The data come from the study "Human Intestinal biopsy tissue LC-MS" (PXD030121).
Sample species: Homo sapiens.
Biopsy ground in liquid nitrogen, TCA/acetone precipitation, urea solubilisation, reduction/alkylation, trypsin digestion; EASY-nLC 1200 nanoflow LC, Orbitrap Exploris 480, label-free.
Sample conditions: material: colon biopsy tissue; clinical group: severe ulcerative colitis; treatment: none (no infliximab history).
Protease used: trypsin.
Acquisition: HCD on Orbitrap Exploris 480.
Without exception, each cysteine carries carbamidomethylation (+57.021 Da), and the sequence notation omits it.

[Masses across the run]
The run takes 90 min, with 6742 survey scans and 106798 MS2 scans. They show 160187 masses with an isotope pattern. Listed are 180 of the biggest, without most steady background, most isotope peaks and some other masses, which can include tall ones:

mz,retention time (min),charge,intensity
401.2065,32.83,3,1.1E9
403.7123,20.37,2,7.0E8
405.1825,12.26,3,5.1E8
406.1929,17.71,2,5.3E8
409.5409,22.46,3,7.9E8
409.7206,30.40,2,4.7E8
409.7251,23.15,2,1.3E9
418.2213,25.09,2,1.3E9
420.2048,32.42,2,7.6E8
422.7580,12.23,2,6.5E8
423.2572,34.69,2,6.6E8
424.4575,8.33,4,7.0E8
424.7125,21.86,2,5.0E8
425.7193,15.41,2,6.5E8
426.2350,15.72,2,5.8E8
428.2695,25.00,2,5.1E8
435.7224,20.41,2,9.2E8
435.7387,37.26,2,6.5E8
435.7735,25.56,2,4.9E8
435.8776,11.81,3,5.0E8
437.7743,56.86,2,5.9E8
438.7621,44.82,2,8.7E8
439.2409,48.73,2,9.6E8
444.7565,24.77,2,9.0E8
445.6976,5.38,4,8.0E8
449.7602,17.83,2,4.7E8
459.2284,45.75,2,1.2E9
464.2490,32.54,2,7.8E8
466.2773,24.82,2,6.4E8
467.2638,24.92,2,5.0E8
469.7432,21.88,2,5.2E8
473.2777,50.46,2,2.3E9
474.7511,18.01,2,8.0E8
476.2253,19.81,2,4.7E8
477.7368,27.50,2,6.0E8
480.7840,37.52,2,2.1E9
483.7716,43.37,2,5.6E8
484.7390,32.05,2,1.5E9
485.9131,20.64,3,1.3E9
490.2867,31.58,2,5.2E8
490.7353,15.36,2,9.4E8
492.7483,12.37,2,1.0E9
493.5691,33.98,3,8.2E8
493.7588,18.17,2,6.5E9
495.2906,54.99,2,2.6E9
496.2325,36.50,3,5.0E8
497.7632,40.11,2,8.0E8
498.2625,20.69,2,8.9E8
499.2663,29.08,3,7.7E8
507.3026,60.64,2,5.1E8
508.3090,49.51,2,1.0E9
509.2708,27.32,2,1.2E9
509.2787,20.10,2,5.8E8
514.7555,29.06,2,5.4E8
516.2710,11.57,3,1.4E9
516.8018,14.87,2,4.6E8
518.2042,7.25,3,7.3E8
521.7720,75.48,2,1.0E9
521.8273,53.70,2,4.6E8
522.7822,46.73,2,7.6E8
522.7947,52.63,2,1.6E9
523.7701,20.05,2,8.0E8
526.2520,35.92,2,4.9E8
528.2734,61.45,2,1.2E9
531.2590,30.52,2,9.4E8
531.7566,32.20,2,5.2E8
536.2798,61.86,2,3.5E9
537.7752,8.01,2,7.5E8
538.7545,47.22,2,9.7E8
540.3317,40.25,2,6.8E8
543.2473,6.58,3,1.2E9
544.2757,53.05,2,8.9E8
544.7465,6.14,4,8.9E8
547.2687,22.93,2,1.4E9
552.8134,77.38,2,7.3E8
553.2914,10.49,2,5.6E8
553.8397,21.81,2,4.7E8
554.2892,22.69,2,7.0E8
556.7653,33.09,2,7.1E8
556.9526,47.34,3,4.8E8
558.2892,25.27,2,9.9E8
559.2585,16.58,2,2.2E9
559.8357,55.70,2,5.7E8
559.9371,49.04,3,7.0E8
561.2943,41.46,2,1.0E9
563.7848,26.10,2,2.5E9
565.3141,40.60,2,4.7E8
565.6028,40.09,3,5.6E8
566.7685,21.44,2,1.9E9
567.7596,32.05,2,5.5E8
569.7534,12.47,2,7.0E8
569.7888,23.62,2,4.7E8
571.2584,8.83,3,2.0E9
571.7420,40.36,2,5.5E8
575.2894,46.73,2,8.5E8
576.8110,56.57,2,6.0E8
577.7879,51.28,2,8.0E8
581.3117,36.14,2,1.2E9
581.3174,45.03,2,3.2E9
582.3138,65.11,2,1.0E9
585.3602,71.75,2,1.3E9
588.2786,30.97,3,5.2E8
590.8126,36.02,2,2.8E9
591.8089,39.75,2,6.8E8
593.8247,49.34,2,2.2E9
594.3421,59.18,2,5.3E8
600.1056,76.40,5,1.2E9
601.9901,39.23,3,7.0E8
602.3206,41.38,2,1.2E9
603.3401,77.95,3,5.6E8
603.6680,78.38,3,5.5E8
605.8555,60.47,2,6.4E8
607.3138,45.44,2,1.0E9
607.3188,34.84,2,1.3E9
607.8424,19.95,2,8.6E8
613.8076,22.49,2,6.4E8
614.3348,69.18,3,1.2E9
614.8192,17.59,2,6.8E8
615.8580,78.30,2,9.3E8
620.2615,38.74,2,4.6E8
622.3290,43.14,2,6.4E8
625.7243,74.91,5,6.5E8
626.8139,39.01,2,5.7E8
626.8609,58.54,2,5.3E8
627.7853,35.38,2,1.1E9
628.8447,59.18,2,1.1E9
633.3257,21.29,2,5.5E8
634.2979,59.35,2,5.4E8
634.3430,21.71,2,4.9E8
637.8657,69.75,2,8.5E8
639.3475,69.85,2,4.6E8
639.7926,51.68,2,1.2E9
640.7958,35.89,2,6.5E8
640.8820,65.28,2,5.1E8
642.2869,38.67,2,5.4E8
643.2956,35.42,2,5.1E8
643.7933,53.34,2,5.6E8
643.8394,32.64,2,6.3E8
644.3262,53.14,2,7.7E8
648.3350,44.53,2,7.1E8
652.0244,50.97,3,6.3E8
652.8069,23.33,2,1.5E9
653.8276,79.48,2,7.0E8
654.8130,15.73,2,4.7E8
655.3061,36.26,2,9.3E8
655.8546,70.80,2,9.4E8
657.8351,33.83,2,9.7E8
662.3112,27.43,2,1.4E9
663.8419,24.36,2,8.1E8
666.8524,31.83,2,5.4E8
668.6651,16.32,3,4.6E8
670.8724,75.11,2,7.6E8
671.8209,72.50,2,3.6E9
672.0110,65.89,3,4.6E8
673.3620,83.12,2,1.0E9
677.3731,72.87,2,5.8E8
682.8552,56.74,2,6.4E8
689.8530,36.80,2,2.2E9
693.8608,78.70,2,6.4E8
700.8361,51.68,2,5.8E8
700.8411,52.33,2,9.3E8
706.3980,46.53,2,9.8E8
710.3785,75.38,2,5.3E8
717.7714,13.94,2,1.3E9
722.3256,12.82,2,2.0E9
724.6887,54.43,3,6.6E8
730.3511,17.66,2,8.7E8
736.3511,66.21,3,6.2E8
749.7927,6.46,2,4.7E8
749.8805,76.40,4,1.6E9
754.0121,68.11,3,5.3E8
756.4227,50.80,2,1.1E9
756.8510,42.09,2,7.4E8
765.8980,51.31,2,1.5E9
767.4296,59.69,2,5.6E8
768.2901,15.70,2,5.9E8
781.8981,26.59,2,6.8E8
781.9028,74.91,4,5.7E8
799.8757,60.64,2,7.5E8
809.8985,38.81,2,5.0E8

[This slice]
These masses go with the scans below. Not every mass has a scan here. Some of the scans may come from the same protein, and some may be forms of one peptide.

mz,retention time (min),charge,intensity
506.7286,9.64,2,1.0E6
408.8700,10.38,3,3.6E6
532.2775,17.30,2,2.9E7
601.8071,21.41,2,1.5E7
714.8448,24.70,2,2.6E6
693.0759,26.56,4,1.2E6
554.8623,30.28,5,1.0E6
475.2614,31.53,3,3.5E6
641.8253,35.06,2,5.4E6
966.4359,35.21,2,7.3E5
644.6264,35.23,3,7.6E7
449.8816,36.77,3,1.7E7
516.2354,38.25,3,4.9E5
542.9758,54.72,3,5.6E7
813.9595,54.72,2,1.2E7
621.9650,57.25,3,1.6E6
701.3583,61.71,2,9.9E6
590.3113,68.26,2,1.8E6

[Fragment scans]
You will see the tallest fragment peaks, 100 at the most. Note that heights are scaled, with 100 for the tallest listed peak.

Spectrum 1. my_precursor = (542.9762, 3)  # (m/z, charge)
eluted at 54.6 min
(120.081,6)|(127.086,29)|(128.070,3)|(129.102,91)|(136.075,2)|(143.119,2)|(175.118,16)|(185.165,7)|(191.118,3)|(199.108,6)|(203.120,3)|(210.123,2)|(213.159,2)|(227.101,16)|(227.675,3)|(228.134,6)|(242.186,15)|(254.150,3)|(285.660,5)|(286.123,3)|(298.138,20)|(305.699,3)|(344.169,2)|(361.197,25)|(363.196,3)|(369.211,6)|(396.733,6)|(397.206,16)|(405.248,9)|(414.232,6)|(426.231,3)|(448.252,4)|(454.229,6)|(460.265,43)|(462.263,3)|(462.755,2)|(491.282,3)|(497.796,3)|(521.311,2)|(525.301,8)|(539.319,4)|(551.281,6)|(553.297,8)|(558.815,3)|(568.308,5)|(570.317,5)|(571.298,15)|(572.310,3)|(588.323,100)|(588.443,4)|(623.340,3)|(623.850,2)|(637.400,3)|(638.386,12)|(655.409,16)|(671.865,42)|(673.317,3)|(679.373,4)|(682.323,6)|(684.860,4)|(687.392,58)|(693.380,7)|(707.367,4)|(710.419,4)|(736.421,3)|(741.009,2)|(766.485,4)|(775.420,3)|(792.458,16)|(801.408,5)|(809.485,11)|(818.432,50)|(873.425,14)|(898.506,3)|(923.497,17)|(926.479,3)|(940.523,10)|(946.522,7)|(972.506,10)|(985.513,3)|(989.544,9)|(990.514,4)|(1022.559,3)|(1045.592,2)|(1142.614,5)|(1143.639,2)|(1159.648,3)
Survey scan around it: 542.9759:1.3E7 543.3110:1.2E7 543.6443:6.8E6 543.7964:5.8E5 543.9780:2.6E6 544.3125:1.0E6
Ion assignments:
175.12,y1 +R
361.20,y2 +W
460.27,y3 +V
588.32,y4 +Q
687.39,y5 +V
818.43,y6 +M
989.54,y7 +K(carb)
1159.65,y9 +AV
242.19,b2 +IK
539.32,b5 +PEA
638.39,b6 +V
809.49,b7 +K(carb)
405.25,b7++
940.52,b8 +M
344.17,y2-NH3
570.32,y4-H2O
571.30,y4-NH3
801.41,y6-NH3
972.51,y7-NH3
1142.61,y9-NH3
684.86,y11-NH3++
521.31,b5-H2O
792.46,b7-NH3
396.73,b7-NH3++
923.50,b8-NH3
1022.56,b9-NH3
199.11,internal-PE-CO
227.10,internal-PE
228.13,internal-VQ
298.14,internal-PEA
397.21,internal-PEAV
426.23,internal-KPEA
568.31,internal-PEAVK(carb)
Sequences that fit: {"IKPEAVK(carb)MVQVWR": "high, 90%"}

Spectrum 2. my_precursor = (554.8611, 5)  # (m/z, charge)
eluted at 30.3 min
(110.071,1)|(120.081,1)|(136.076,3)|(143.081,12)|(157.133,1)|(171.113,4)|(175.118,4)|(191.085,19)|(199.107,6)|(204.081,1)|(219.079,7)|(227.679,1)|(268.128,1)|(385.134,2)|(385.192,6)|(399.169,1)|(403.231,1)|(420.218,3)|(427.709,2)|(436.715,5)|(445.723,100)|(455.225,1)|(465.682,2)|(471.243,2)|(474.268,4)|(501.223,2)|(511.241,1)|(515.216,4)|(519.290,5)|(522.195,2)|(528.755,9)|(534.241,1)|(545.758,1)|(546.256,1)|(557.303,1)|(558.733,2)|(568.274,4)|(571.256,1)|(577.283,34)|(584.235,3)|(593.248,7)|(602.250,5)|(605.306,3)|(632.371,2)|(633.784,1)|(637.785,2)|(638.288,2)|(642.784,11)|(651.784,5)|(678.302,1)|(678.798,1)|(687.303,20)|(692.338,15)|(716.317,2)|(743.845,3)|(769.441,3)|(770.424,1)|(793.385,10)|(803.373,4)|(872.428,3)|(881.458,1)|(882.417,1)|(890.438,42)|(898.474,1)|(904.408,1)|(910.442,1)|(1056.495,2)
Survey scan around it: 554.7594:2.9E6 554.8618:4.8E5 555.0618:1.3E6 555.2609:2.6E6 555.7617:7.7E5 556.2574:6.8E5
Ion assignments:
175.12,y1 +R
420.22,y4 +SAS
519.29,y5 +V
632.37,y6 +I
471.24,y9++ +GDH
1056.50,y10 +N(deam)
528.76,y10++
577.28,y11++ +P
385.19,y11+++
465.68,b8++
515.22,b9++ +V
558.73,b10++ +S
602.25,b11++ +S
651.78,b12++ +V
687.30,b13++ +A
743.85,b14++ +I
568.27,y11-H2O++
593.25,b11-H2O++
642.78,b12-H2O++
678.30,b13-H2O++
385.13,internal-PN(deam)GD
522.20,internal-PN(deam)GDH
110.07,Imm-H
678.80,b13-H2O++ isotope
Sequences that fit: {"TMHGHDHNVSSVAIMPN(deam)GDHIVSASR": "very high, 98%"}

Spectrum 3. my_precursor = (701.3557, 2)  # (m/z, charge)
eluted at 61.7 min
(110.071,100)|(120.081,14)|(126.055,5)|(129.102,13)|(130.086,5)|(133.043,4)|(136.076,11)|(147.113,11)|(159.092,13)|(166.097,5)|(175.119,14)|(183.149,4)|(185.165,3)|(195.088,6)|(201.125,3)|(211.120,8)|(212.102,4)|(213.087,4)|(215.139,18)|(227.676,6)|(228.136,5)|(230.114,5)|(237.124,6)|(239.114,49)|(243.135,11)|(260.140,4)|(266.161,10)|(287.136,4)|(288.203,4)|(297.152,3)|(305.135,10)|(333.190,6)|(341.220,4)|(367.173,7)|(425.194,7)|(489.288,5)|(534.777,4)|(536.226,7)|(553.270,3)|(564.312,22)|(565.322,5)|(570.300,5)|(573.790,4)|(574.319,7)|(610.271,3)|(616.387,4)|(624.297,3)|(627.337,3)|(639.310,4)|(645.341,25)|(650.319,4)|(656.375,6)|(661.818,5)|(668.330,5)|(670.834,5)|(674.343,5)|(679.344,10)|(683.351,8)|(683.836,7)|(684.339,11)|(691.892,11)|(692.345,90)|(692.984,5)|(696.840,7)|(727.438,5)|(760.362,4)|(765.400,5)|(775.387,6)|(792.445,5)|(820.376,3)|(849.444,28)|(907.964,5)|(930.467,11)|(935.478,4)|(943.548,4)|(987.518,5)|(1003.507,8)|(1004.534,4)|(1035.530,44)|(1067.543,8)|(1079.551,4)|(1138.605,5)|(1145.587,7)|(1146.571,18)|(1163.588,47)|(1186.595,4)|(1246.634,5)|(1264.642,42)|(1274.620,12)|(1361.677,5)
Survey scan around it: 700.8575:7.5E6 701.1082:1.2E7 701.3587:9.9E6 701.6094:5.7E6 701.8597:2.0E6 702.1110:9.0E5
Ion assignments:
175.12,y1 +R
564.31,y4 +FLE
679.34,y5 +D
849.44,y7 +GI
1035.53,y8 +W
1163.59,y9 +Q
1264.64,y10 +T
239.11,b2 +HT
367.17,b3 +Q
610.27,b5 +WG
287.14,y2-NH3
775.39,y6-NH3
1145.59,y9-H2O
1146.57,y9-NH3
573.79,y9-NH3++
1246.63,y10-H2O
624.30,y10-NH3++
536.23,b4-NH3
820.38,b7-H2O
211.12,a2
692.35,precursor-H2O++
212.10,internal-TQ-H2O
215.14,internal-LE-CO
230.11,internal-TQ
243.14,internal-LE
110.07,Imm-H
120.08,Imm-F
159.09,Imm-W
Sequences that fit: {"HTQWGIDFLER": "high, 90%"}

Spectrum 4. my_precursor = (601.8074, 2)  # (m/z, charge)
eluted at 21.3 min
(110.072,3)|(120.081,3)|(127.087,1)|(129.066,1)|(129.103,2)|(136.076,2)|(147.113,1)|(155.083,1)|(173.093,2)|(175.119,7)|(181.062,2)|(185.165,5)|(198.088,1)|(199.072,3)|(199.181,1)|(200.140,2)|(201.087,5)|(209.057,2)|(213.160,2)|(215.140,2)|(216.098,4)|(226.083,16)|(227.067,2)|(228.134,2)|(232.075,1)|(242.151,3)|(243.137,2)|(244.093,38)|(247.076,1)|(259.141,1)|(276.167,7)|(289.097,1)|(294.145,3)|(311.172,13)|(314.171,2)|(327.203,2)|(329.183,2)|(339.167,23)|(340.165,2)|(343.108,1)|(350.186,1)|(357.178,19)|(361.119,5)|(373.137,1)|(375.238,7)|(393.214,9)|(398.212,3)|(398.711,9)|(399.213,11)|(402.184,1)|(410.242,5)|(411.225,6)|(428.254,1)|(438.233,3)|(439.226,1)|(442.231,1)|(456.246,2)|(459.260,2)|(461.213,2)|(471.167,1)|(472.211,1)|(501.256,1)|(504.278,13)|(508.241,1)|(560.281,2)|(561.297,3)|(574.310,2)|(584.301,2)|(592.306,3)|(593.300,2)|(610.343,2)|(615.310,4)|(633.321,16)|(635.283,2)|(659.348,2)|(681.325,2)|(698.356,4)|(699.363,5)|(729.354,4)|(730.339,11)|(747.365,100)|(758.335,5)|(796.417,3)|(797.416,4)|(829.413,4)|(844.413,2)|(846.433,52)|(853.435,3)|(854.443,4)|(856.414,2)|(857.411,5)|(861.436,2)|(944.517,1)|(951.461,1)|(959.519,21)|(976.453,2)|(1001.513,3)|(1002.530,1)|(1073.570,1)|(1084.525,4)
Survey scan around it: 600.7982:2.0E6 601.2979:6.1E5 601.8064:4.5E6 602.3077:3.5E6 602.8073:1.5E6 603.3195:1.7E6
Ion assignments:
175.12,y1 +R
276.17,y2 +T
375.24,y3 +V
504.28,y4 +E
633.32,y5 +E
747.37,y6 +N
846.43,y7 +V
959.52,y8 +L
1073.57,y9 +N
244.09,b2 +EN
357.18,b3 +L
456.25,b4 +V
259.14,y2-NH3
615.31,y5-H2O
729.35,y6-H2O
730.34,y6-NH3
829.41,y7-NH3
226.08,b2-H2O
227.07,b2-NH3
339.17,b3-H2O
438.23,b4-H2O
681.33,b6-H2O
216.10,a2
329.18,a3
428.25,a4
185.17,internal-LV-CO
200.14,internal-NL-CO
213.16,internal-LV
228.13,internal-NL
327.20,internal-NLV
373.14,internal-NEE
Sequences that fit: {"ENLVNEEVTR": "very high, 99%"}
Looks chimeric with: QEATLVVGGDGR, charge 2, m/z 601.31; its peaks: y5 461.21, y6 560.28, y7 659.35, y10 944.52

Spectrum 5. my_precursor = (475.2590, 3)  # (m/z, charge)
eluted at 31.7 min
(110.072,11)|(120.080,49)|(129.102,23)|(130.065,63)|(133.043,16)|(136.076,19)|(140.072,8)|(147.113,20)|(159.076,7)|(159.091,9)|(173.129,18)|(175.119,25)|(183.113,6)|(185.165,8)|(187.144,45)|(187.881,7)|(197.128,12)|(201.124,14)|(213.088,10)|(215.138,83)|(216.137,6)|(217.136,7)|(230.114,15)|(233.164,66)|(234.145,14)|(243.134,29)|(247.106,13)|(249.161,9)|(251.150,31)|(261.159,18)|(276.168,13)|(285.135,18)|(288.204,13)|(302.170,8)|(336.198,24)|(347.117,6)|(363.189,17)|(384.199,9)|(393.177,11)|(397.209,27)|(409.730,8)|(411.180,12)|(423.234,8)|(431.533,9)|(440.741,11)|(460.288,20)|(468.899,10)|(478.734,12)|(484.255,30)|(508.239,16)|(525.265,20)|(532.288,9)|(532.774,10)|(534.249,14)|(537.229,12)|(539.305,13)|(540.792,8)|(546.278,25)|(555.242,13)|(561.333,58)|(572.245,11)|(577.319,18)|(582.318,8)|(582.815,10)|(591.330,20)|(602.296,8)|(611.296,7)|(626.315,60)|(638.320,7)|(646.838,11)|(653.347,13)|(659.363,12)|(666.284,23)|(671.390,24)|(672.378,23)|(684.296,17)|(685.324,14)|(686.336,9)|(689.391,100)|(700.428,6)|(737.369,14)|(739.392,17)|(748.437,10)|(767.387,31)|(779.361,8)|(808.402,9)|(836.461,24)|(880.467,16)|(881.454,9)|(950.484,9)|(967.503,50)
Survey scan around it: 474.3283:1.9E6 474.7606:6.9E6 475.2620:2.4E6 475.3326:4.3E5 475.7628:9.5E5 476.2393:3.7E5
Ion assignments:
175.12,y1 +R
288.20,y2 +L
539.31,y4 +NH
653.35,y5 +N
767.39,y6 +N
384.20,y6++
880.47,y7 +L
440.74,y7++
967.50,y8 +S
484.26,y8++
540.79,y9++ +L
591.33,y10++ +T
243.13,b2 +LE
950.48,y8-NH3
532.29,y9-NH3++
582.32,y10-H2O++
582.82,y10-NH3++
646.84,y11-H2O++
215.14,a2
302.17,internal-TLS
110.07,Imm-H
Sequences that fit: {"LETLSLNNNHLR": "very high, 99%"}
Looks chimeric with: LHCWSLTQYSK, charge 3, m/z 474.90; its peaks: y1 147.11, y2 234.15, b2 251.15, y3 397.21, b3 411.18, y4 525.27, y5 626.32, b5 684.30

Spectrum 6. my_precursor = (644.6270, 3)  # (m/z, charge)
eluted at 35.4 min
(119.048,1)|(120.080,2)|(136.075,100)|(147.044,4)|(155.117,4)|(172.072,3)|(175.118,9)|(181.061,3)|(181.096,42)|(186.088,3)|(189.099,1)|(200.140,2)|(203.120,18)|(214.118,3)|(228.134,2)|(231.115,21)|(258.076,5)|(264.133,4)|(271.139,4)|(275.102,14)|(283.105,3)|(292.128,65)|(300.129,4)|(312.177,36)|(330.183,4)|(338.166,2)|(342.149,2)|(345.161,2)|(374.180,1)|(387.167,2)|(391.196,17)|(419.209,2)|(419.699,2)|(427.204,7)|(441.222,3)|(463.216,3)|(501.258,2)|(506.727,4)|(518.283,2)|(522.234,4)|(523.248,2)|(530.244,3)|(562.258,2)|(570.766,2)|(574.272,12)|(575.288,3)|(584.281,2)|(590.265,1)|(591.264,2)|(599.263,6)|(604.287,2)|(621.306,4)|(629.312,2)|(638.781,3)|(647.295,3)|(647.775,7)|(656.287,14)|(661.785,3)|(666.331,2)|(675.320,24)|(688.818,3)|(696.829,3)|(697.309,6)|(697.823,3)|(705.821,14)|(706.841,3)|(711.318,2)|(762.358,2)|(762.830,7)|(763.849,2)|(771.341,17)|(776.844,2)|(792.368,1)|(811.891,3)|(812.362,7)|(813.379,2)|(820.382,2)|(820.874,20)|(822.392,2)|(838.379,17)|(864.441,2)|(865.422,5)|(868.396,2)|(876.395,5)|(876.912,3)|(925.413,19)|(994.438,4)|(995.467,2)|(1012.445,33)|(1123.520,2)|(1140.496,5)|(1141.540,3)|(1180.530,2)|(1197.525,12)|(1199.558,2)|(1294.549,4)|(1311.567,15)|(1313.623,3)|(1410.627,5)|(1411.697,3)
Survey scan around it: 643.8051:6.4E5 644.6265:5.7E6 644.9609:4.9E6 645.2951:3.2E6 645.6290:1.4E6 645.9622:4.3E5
Ion assignments:
175.12,y1 +R
312.18,y2 +H
427.20,y3 +D
574.27,y4 +F
675.32,y5 +T
338.17,y5++
838.38,y6 +Y
925.41,y7 +S
1012.45,y8 +S
506.73,y8++
1140.50,y9 +Q
1197.53,y10 +G
599.26,y10++
1311.57,y11 +N
656.29,y11++
1410.63,y12 +V
705.82,y12++
771.34,y13++ +M
820.87,y14++ +V
292.13,b2 +YQ
391.20,b3 +V
522.23,b4 +M
621.31,b5 +V
792.37,b7 +NG
994.44,y8-H2O
590.27,y10-H2O++
1294.55,y11-NH3
647.78,y11-NH3++
697.31,y12-NH3++
762.83,y13-NH3++
812.36,y14-NH3++
876.40,y15-NH3++
275.10,b2-NH3
264.13,a2
172.07,internal-NG
186.09,internal-GQ
200.14,internal-QV-CO
203.12,internal-VM-CO
214.12,internal-VN
228.13,internal-QV
231.12,internal-VM
271.14,internal-VNG
300.13,internal-NGQ
330.18,internal-VMV
345.16,internal-MVN
120.08,Imm-F
136.08,Imm-Y
Sequences that fit: {"YQVMVNGQSSYTFDHR": "very high, 99%"}

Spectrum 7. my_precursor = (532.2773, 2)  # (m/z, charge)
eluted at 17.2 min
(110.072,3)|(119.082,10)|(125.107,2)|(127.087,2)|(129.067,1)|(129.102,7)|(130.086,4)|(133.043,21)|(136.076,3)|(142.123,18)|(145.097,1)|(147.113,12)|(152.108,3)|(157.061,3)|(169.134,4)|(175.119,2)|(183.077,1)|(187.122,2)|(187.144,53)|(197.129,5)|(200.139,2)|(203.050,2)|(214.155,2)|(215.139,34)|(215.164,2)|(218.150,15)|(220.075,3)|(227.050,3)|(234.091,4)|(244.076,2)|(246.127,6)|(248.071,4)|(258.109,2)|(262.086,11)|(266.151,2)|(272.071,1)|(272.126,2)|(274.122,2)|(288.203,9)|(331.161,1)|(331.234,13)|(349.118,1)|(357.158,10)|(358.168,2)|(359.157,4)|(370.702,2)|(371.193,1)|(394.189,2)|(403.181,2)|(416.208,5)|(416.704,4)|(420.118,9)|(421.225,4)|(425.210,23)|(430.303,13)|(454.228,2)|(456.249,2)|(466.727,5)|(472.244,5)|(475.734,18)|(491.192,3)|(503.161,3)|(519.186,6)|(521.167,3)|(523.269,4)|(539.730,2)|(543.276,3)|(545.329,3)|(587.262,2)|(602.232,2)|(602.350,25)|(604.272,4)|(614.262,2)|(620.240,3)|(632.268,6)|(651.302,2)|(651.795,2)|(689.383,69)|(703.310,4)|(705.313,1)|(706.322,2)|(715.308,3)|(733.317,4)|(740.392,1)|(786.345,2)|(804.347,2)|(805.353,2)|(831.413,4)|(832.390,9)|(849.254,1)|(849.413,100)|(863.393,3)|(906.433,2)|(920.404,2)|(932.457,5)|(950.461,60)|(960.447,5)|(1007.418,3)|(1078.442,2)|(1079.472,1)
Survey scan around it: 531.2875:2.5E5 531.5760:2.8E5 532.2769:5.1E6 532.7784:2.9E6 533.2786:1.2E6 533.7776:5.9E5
Ion assignments:
147.11,y1 +K
218.15,y2 +A
331.23,y3 +L
430.30,y4 +V
545.33,y5 +D
602.35,y6 +G
689.38,y7 +S
849.41,y8 +C
425.21,y8++
950.46,y9 +T
475.73,y9++
215.14,b2 +IT
733.32,b7
129.10,y1-H2O
130.09,y1-NH3
200.14,y2-H2O
832.39,y8-NH3
416.21,y8-H2O++
932.46,y9-H2O
466.73,y9-H2O++
197.13,b2-H2O
357.16,b3-H2O
715.31,b7-H2O
187.14,a2
523.27,precursor-H2O++
220.08,internal-CS-CO
234.09,internal-TC-CO
244.08,internal-TC-H2O
248.07,internal-CS
262.09,internal-TC
272.13,internal-GDV
349.12,internal-TCS
359.16,internal-SGDV
420.12,internal-CSGD
133.04,Imm-C(cam)
Sequences that fit: {"ITCSGDVLAK": "very high, 99%"}

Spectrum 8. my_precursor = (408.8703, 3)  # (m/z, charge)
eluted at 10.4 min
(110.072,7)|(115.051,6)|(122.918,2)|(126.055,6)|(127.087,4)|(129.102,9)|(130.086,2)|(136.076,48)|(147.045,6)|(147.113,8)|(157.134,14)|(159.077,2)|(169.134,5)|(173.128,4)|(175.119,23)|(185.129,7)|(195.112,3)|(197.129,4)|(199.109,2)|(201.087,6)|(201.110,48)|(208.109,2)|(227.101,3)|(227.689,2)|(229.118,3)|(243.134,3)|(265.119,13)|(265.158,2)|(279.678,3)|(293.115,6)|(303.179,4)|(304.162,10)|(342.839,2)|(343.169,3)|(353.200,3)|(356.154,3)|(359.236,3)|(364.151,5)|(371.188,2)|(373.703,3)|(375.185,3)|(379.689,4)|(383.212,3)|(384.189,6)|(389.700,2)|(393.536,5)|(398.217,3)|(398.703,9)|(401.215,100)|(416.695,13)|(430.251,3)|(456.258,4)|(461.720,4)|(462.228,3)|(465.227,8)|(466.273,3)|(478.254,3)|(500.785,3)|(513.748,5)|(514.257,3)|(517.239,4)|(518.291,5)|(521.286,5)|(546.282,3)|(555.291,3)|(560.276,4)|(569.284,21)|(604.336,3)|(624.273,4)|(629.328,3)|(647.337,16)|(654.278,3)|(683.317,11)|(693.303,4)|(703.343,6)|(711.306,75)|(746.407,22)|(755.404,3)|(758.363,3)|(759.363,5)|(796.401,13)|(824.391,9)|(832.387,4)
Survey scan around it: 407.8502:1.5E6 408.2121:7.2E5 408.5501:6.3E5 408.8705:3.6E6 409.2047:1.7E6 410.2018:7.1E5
Ion assignments:
175.12,y1 +R
304.16,y2 +E
401.22,y3 +P
201.11,y3++
755.40,y7
456.26,y8++ +R
555.29,y10++ +S(-h2o)E
654.28,b6
711.31,b7 +G
356.15,b7++
824.39,b8 +I
384.19,y3-NH3
546.28,y10-H2O++
796.40,a8
199.11,internal-PE-CO
227.10,internal-PE
398.22,internal-RPSG
Sequences that fit: {"DS(-h2o)ERPSGIPER": "low, 45%", "DSE(-h2o)RPSGIPER": "very low, 35%", "D(-h2o)SERPSGIPER": "very low, 10%"}
Positional isomers that this scan does not fully resolve.

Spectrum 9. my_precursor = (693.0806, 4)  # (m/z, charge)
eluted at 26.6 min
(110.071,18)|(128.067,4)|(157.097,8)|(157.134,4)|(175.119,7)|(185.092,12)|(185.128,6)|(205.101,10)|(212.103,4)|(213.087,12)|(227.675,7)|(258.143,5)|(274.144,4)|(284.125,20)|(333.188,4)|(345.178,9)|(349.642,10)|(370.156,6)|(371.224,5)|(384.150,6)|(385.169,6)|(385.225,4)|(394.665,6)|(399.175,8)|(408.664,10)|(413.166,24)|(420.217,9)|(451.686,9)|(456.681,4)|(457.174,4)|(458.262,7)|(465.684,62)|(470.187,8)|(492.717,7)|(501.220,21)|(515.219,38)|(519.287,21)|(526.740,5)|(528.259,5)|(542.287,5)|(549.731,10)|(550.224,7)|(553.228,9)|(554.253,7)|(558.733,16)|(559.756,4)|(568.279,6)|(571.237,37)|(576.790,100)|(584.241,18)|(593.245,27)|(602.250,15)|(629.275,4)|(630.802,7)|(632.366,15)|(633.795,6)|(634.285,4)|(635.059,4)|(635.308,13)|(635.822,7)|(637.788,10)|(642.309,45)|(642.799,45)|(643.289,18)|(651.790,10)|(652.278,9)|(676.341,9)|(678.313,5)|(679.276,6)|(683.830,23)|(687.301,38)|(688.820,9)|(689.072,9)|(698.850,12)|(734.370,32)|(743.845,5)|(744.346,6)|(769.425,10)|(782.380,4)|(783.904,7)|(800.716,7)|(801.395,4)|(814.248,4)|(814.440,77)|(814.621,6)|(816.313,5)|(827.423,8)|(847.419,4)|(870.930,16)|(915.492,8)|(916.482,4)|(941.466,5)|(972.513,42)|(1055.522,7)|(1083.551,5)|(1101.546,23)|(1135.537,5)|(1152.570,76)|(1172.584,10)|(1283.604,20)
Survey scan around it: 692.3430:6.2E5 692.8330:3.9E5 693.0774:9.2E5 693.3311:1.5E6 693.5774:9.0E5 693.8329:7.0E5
Compared with scan 2, the neutral mass is about 0.98 Da lighter. Shared peaks include that scan's b11++, b12++, b13++, b14++, y1, y4, y5 and y6. Shifted by that mass, divided by the ion's charge: scan 2's y10 to 1055.52, y10++ to 528.26, y11++ to 576.79.
Ion assignments:
175.12,y1 +R
333.19,y3 +AS
420.22,y4 +S
519.29,y5 +V
632.37,y6 +I
769.43,y7 +H
385.23,y7++
941.47,y9 +GD
1055.52,y10 +N
528.26,y10++
1152.57,y11 +P
576.79,y11++
1283.60,y12 +M
642.31,y12++
698.85,y13++ +I
734.37,y14++ +A
783.90,y15++ +V
827.42,y16++ +S
870.93,y17++ +S
800.72,y23+++
635.06,y24++++ +H
370.16,b3 +TMH
816.31,b7
408.66,b7++
465.68,b8++ +N
515.22,b9++ +V
558.73,b10++ +S
602.25,b11++ +S
651.79,b12++ +V
687.30,b13++ +A
743.85,b14++ +I
629.28,b18+++
1135.54,y11-NH3
568.28,y11-NH3++
633.80,y12-NH3++
456.68,b8-H2O++
457.17,b8-NH3++
549.73,b10-H2O++
550.22,b10-NH3++
593.25,b11-H2O++
205.10,a2
688.82,precursor-NH3++++
157.13,internal-AI-CO
185.13,internal-AI
212.10,internal-PN
258.14,internal-SVA
345.18,internal-SSVA
384.15,internal-PNGD
110.07,Imm-H
689.07,precursor-NH3++++ isotope
744.35,b14++ isotope
Sequences that fit: {"TMHGHDHNVSSVAIMPNGDHIVSASR": "very high, 99%"}

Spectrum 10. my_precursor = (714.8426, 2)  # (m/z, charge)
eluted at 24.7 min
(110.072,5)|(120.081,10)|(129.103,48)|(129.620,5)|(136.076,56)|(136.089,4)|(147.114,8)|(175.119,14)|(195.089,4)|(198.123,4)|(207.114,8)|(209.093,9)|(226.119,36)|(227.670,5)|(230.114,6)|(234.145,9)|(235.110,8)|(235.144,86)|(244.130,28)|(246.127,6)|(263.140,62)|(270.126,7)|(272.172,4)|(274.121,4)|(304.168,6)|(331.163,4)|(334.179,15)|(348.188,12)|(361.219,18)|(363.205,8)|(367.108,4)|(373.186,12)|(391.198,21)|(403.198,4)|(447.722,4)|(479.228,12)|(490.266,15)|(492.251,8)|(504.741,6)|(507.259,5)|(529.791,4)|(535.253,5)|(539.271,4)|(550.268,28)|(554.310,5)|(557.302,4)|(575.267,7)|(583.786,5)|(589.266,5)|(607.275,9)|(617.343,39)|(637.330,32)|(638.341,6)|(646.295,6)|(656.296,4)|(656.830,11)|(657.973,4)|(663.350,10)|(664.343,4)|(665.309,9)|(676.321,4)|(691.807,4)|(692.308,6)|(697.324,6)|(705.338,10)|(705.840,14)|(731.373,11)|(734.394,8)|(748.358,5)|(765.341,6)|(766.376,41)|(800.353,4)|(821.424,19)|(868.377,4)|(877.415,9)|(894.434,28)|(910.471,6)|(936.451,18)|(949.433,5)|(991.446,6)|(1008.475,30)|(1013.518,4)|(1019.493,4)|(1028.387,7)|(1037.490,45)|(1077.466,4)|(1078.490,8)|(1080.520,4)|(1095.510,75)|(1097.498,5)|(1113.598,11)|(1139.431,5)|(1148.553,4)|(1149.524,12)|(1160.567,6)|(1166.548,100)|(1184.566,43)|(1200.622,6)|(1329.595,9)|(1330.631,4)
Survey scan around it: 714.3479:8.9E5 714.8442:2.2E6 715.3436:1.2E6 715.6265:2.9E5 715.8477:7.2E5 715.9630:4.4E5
Ion assignments:
175.12,y1 +R
361.22,y3 +SV
490.27,y4 +E
637.33,y5 +F
766.38,y6 +E
894.43,y7 +Q
447.72,y7++
1008.48,y8 +N
504.74,y8++
1095.51,y9 +S
1166.55,y10 +A
583.79,y10++
1329.60,y11 +Y
665.31,y11++
263.14,b2 +VY
334.18,b3 +A
535.25,b5 +SN
748.36,y6-H2O
877.42,y7-NH3
991.45,y8-NH3
1078.49,y9-NH3
1148.55,y10-H2O
1149.52,y10-NH3
575.27,y10-NH3++
656.30,y11-H2O++
403.20,b4-H2O
646.30,b6-NH3
235.14,a2
507.26,a5
705.84,precursor-H2O++
207.11,internal-YA-CO
235.11,internal-YA
120.08,Imm-F
136.08,Imm-Y
Sequences that fit: {"VYASNQEFESVR": "very high, 99%"}

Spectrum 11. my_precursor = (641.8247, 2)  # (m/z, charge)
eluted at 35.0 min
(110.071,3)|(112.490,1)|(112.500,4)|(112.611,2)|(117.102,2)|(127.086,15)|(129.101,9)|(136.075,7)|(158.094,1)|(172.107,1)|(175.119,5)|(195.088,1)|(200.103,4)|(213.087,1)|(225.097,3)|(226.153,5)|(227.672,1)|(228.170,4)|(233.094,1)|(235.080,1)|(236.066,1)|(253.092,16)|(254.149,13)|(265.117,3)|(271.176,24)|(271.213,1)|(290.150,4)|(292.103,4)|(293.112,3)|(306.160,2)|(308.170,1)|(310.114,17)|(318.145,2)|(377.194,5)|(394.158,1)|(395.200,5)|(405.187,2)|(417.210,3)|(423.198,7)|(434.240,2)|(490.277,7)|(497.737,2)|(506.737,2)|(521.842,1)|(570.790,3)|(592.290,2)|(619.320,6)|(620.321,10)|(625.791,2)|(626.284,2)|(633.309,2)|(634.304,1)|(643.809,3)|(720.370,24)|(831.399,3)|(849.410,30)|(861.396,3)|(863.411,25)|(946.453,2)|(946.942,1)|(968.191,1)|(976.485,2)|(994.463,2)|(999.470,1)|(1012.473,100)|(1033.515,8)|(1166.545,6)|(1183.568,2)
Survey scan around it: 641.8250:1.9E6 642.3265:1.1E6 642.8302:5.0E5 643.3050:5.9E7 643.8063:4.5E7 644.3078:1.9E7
Ion assignments:
175.12,y1 +R
306.16,y2 +M
377.19,y3 +A
490.28,y4 +L
619.32,y5 +E
720.37,y6 +T
849.41,y7 +E
1012.47,y8 +Y
506.74,y8++
1183.57,y9 +K(carb)
592.29,y9++
271.18,b2 +VK(carb)
434.24,b3 +Y
158.09,y1-NH3
831.40,y7-H2O
994.46,y8-H2O
497.74,y8-H2O++
1166.55,y9-NH3
254.15,b2-NH3
417.21,b3-NH3
633.31,precursor-NH3++
265.12,internal-YE-CO
293.11,internal-YE
394.16,internal-YET
136.08,Imm-Y
Sequences that fit: {"VK(carb)YETELAMR": "high, 90%"}

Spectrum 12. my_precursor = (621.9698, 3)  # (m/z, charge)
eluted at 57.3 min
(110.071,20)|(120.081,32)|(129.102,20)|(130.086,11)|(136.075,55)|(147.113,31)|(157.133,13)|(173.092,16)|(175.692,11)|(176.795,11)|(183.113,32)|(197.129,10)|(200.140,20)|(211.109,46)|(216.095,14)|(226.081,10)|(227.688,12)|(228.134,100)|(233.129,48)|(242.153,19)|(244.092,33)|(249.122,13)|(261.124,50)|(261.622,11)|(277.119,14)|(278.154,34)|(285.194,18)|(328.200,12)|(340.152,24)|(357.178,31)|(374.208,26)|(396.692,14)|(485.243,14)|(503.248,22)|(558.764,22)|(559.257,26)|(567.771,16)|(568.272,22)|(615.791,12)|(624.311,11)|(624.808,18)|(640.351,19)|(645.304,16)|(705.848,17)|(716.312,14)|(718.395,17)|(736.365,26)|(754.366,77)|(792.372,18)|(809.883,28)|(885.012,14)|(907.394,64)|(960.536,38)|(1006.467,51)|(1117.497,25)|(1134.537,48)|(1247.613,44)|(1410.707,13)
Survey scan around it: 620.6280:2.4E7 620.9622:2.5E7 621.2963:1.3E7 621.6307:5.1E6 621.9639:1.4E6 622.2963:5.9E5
Ion assignments:
147.11,y1 +K
278.15,y2 +M
645.30,y5 +HTE
792.37,y6 +F
396.69,y6++
907.39,y7 +D
1006.47,y8 +V
1134.54,y9 +Q
567.77,y9++
1247.61,y10 +L
624.31,y10++
705.85,y11++ +Y
754.37,y12++ +P
503.25,y12+++
228.13,b2 +LN
357.18,b3 +E
129.10,y1-H2O
130.09,y1-NH3
261.12,y2-NH3
1117.50,y9-NH3
558.76,y9-H2O++
559.26,y9-NH3++
615.79,y10-NH3++
809.88,y13-H2O++
211.11,b2-NH3
340.15,b3-NH3
200.14,a2
226.08,internal-NE-H2O
242.15,internal-LQ
244.09,internal-NE
374.21,internal-PYL
110.07,Imm-H
120.08,Imm-F
136.08,Imm-Y
568.27,y9++ isotope
Sequences that fit: {"LNEPYLQVDFHTEMK": "very high, 99%"}

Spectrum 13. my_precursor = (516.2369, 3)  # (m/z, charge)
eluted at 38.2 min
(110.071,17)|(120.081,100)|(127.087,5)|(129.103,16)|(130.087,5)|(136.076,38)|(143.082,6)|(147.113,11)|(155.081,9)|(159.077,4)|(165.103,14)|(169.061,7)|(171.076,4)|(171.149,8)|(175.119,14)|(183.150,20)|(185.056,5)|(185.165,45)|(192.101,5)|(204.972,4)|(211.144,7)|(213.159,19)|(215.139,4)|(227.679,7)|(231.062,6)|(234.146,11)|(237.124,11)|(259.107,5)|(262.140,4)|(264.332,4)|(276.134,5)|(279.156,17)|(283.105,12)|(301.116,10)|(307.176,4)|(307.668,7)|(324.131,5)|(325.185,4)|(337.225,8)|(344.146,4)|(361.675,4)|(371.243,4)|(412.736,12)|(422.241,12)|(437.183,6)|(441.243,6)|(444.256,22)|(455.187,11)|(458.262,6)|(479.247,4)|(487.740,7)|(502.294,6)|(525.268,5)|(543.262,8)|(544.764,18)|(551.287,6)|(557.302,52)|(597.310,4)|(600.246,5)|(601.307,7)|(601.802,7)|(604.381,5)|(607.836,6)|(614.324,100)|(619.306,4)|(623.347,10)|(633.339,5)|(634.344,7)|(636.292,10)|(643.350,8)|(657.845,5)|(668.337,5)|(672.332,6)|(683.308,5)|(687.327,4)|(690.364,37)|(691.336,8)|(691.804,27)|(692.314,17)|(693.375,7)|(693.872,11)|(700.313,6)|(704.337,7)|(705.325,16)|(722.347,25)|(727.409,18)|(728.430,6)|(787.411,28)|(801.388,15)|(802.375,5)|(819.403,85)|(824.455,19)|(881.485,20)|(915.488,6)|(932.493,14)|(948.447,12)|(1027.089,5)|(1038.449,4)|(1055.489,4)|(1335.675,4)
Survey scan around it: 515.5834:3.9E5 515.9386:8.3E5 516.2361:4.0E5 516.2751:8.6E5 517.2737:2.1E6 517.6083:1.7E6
Ion assignments:
147.11,y1 +K
234.15,y2 +S
525.27,y4 +YQ
672.33,y5 +F
801.39,y6 +E
948.45,y7 +F
543.26,y8++ +H
636.29,y10++ +DA
700.31,y11++ +Q
276.13,b2 +FQ
129.10,y1-H2O
130.09,y1-NH3
259.11,b2-NH3
691.80,b11-H2O++
324.13,internal-DAH
110.07,Imm-H
120.08,Imm-F
136.08,Imm-Y
Sequences that fit: {"FQDAHFEFYQSK": "very high, 99%"}

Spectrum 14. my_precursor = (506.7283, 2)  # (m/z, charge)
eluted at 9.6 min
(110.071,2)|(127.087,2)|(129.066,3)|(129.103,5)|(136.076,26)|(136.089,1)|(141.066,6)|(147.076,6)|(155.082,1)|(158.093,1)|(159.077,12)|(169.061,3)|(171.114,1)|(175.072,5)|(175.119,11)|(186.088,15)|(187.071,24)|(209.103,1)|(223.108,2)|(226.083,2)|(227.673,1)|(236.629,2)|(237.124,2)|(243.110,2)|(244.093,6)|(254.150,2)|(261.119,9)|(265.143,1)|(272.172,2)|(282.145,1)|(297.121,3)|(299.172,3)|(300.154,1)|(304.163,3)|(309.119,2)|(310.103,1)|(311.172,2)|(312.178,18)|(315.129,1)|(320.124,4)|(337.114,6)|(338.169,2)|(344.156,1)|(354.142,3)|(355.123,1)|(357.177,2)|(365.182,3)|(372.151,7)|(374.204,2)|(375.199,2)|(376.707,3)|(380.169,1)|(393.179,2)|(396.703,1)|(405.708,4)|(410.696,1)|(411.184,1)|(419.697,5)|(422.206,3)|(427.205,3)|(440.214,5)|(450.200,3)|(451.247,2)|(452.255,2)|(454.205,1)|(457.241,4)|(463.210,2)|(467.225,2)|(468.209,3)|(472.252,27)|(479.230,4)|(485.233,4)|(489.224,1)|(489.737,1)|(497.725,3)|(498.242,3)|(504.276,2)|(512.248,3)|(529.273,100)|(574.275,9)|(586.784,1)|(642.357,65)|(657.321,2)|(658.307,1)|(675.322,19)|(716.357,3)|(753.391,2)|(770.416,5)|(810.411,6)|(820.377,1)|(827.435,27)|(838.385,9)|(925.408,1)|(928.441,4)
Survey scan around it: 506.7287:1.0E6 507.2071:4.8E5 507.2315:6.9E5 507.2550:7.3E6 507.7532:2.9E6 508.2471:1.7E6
Against scan 6, the neutral mass is about 919.42 Da lighter. The peaks in common include that scan's y1, y2, y3, y4, y5 and y6.
Ion assignments:
175.12,y1 +R
312.18,y2 +H
427.21,y3 +D
574.28,y4 +F
675.32,y5 +T
838.39,y6 +Y
419.70,y6++
463.21,y7++ +S
175.07,b2 +SS
158.09,y1-NH3
820.38,y6-H2O
410.70,y6-H2O++
411.18,y6-NH3++
454.21,y7-H2O++
320.12,b3-H2O
147.08,a2
497.73,precursor-H2O++
110.07,Imm-H
136.08,Imm-Y
Sequences that fit: {"SSYTFDHR": "very high, 99%"}

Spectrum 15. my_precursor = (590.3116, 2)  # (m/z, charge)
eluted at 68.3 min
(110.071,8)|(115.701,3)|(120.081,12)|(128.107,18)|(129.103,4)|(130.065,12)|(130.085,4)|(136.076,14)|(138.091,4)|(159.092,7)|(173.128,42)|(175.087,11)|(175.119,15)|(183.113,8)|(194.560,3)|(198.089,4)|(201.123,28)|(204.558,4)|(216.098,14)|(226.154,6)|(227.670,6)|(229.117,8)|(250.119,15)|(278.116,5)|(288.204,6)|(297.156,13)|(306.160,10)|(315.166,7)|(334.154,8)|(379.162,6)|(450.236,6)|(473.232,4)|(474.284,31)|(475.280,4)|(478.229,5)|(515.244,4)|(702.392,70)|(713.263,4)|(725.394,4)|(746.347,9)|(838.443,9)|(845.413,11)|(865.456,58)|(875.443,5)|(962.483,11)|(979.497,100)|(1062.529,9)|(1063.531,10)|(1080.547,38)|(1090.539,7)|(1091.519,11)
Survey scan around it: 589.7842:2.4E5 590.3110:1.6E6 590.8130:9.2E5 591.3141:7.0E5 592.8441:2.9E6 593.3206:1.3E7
Ion assignments:
175.12,y1 +R
288.20,y2 +I
474.28,y3 +W
702.39,y5 +LD
865.46,y6 +Y
979.50,y7 +N
1080.55,y8 +T
201.12,b2 +VT
315.17,b3 +N
478.23,b4 +Y
1062.53,y8-H2O
183.11,b2-H2O
297.16,b3-H2O
173.13,a2
450.24,a4
198.09,internal-TN-H2O
216.10,internal-TN
229.12,internal-LD
379.16,internal-TNY
136.08,Imm-Y
159.09,Imm-W
1063.53,y8-H2O isotope
Sequences that fit: {"VTNYLDWIR": "very high, 99%"}

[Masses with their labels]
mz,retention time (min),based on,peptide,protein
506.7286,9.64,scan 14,SSYTFDHR,CLC
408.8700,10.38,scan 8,DS(-h2o)ERPSGIPER (site uncertain),IGLV3-27 (or a close relative)
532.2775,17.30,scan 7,ITCSGDVLAK,IGLV3-27
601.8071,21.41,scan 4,ENLVNEEVTR,CEACAM7
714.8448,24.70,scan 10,VYASNQEFESVR,USP47
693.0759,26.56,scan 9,TMHGHDHNVSSVAIMPNGDHIVSASR,PAFAH1B1
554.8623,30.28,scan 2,TMHGHDHNVSSVAIMPN(deam)GDHIVSASR,PAFAH1B1
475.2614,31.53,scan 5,LETLSLNNNHLR,LRRC57
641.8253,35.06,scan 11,VK(carb)YETELAMR,KRT18 (or a close relative)
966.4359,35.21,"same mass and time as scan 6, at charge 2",YQVMVNGQSSYTFDHR,CLC
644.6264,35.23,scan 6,YQVMVNGQSSYTFDHR,CLC
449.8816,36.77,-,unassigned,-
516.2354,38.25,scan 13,FQDAHFEFYQSK,DDX60
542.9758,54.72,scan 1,IKPEAVK(carb)MVQVWR,CLC
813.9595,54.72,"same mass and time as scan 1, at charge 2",IKPEAVK(carb)MVQVWR,CLC
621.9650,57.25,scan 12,LNEPYLQVDFHTEMK,CLC
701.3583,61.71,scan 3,HTQWGIDFLER,FNBP1L
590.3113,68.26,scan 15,VTNYLDWIR,PLAT

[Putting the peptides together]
- Scans 1, 6, 12 and 14: 4 peptides of Galectin-10 (CLC, Q05315). These scans cover residues 31-45 and 100-128 of its 142 residues.
- Scans 7 and 8: 2 peptides of Immunoglobulin lambda variable 3-27 (IGLV3-27, P01718). These scans cover residues 39-48 and 69-79 of its 113 residues. 1 of the peptides could also come from a close relative.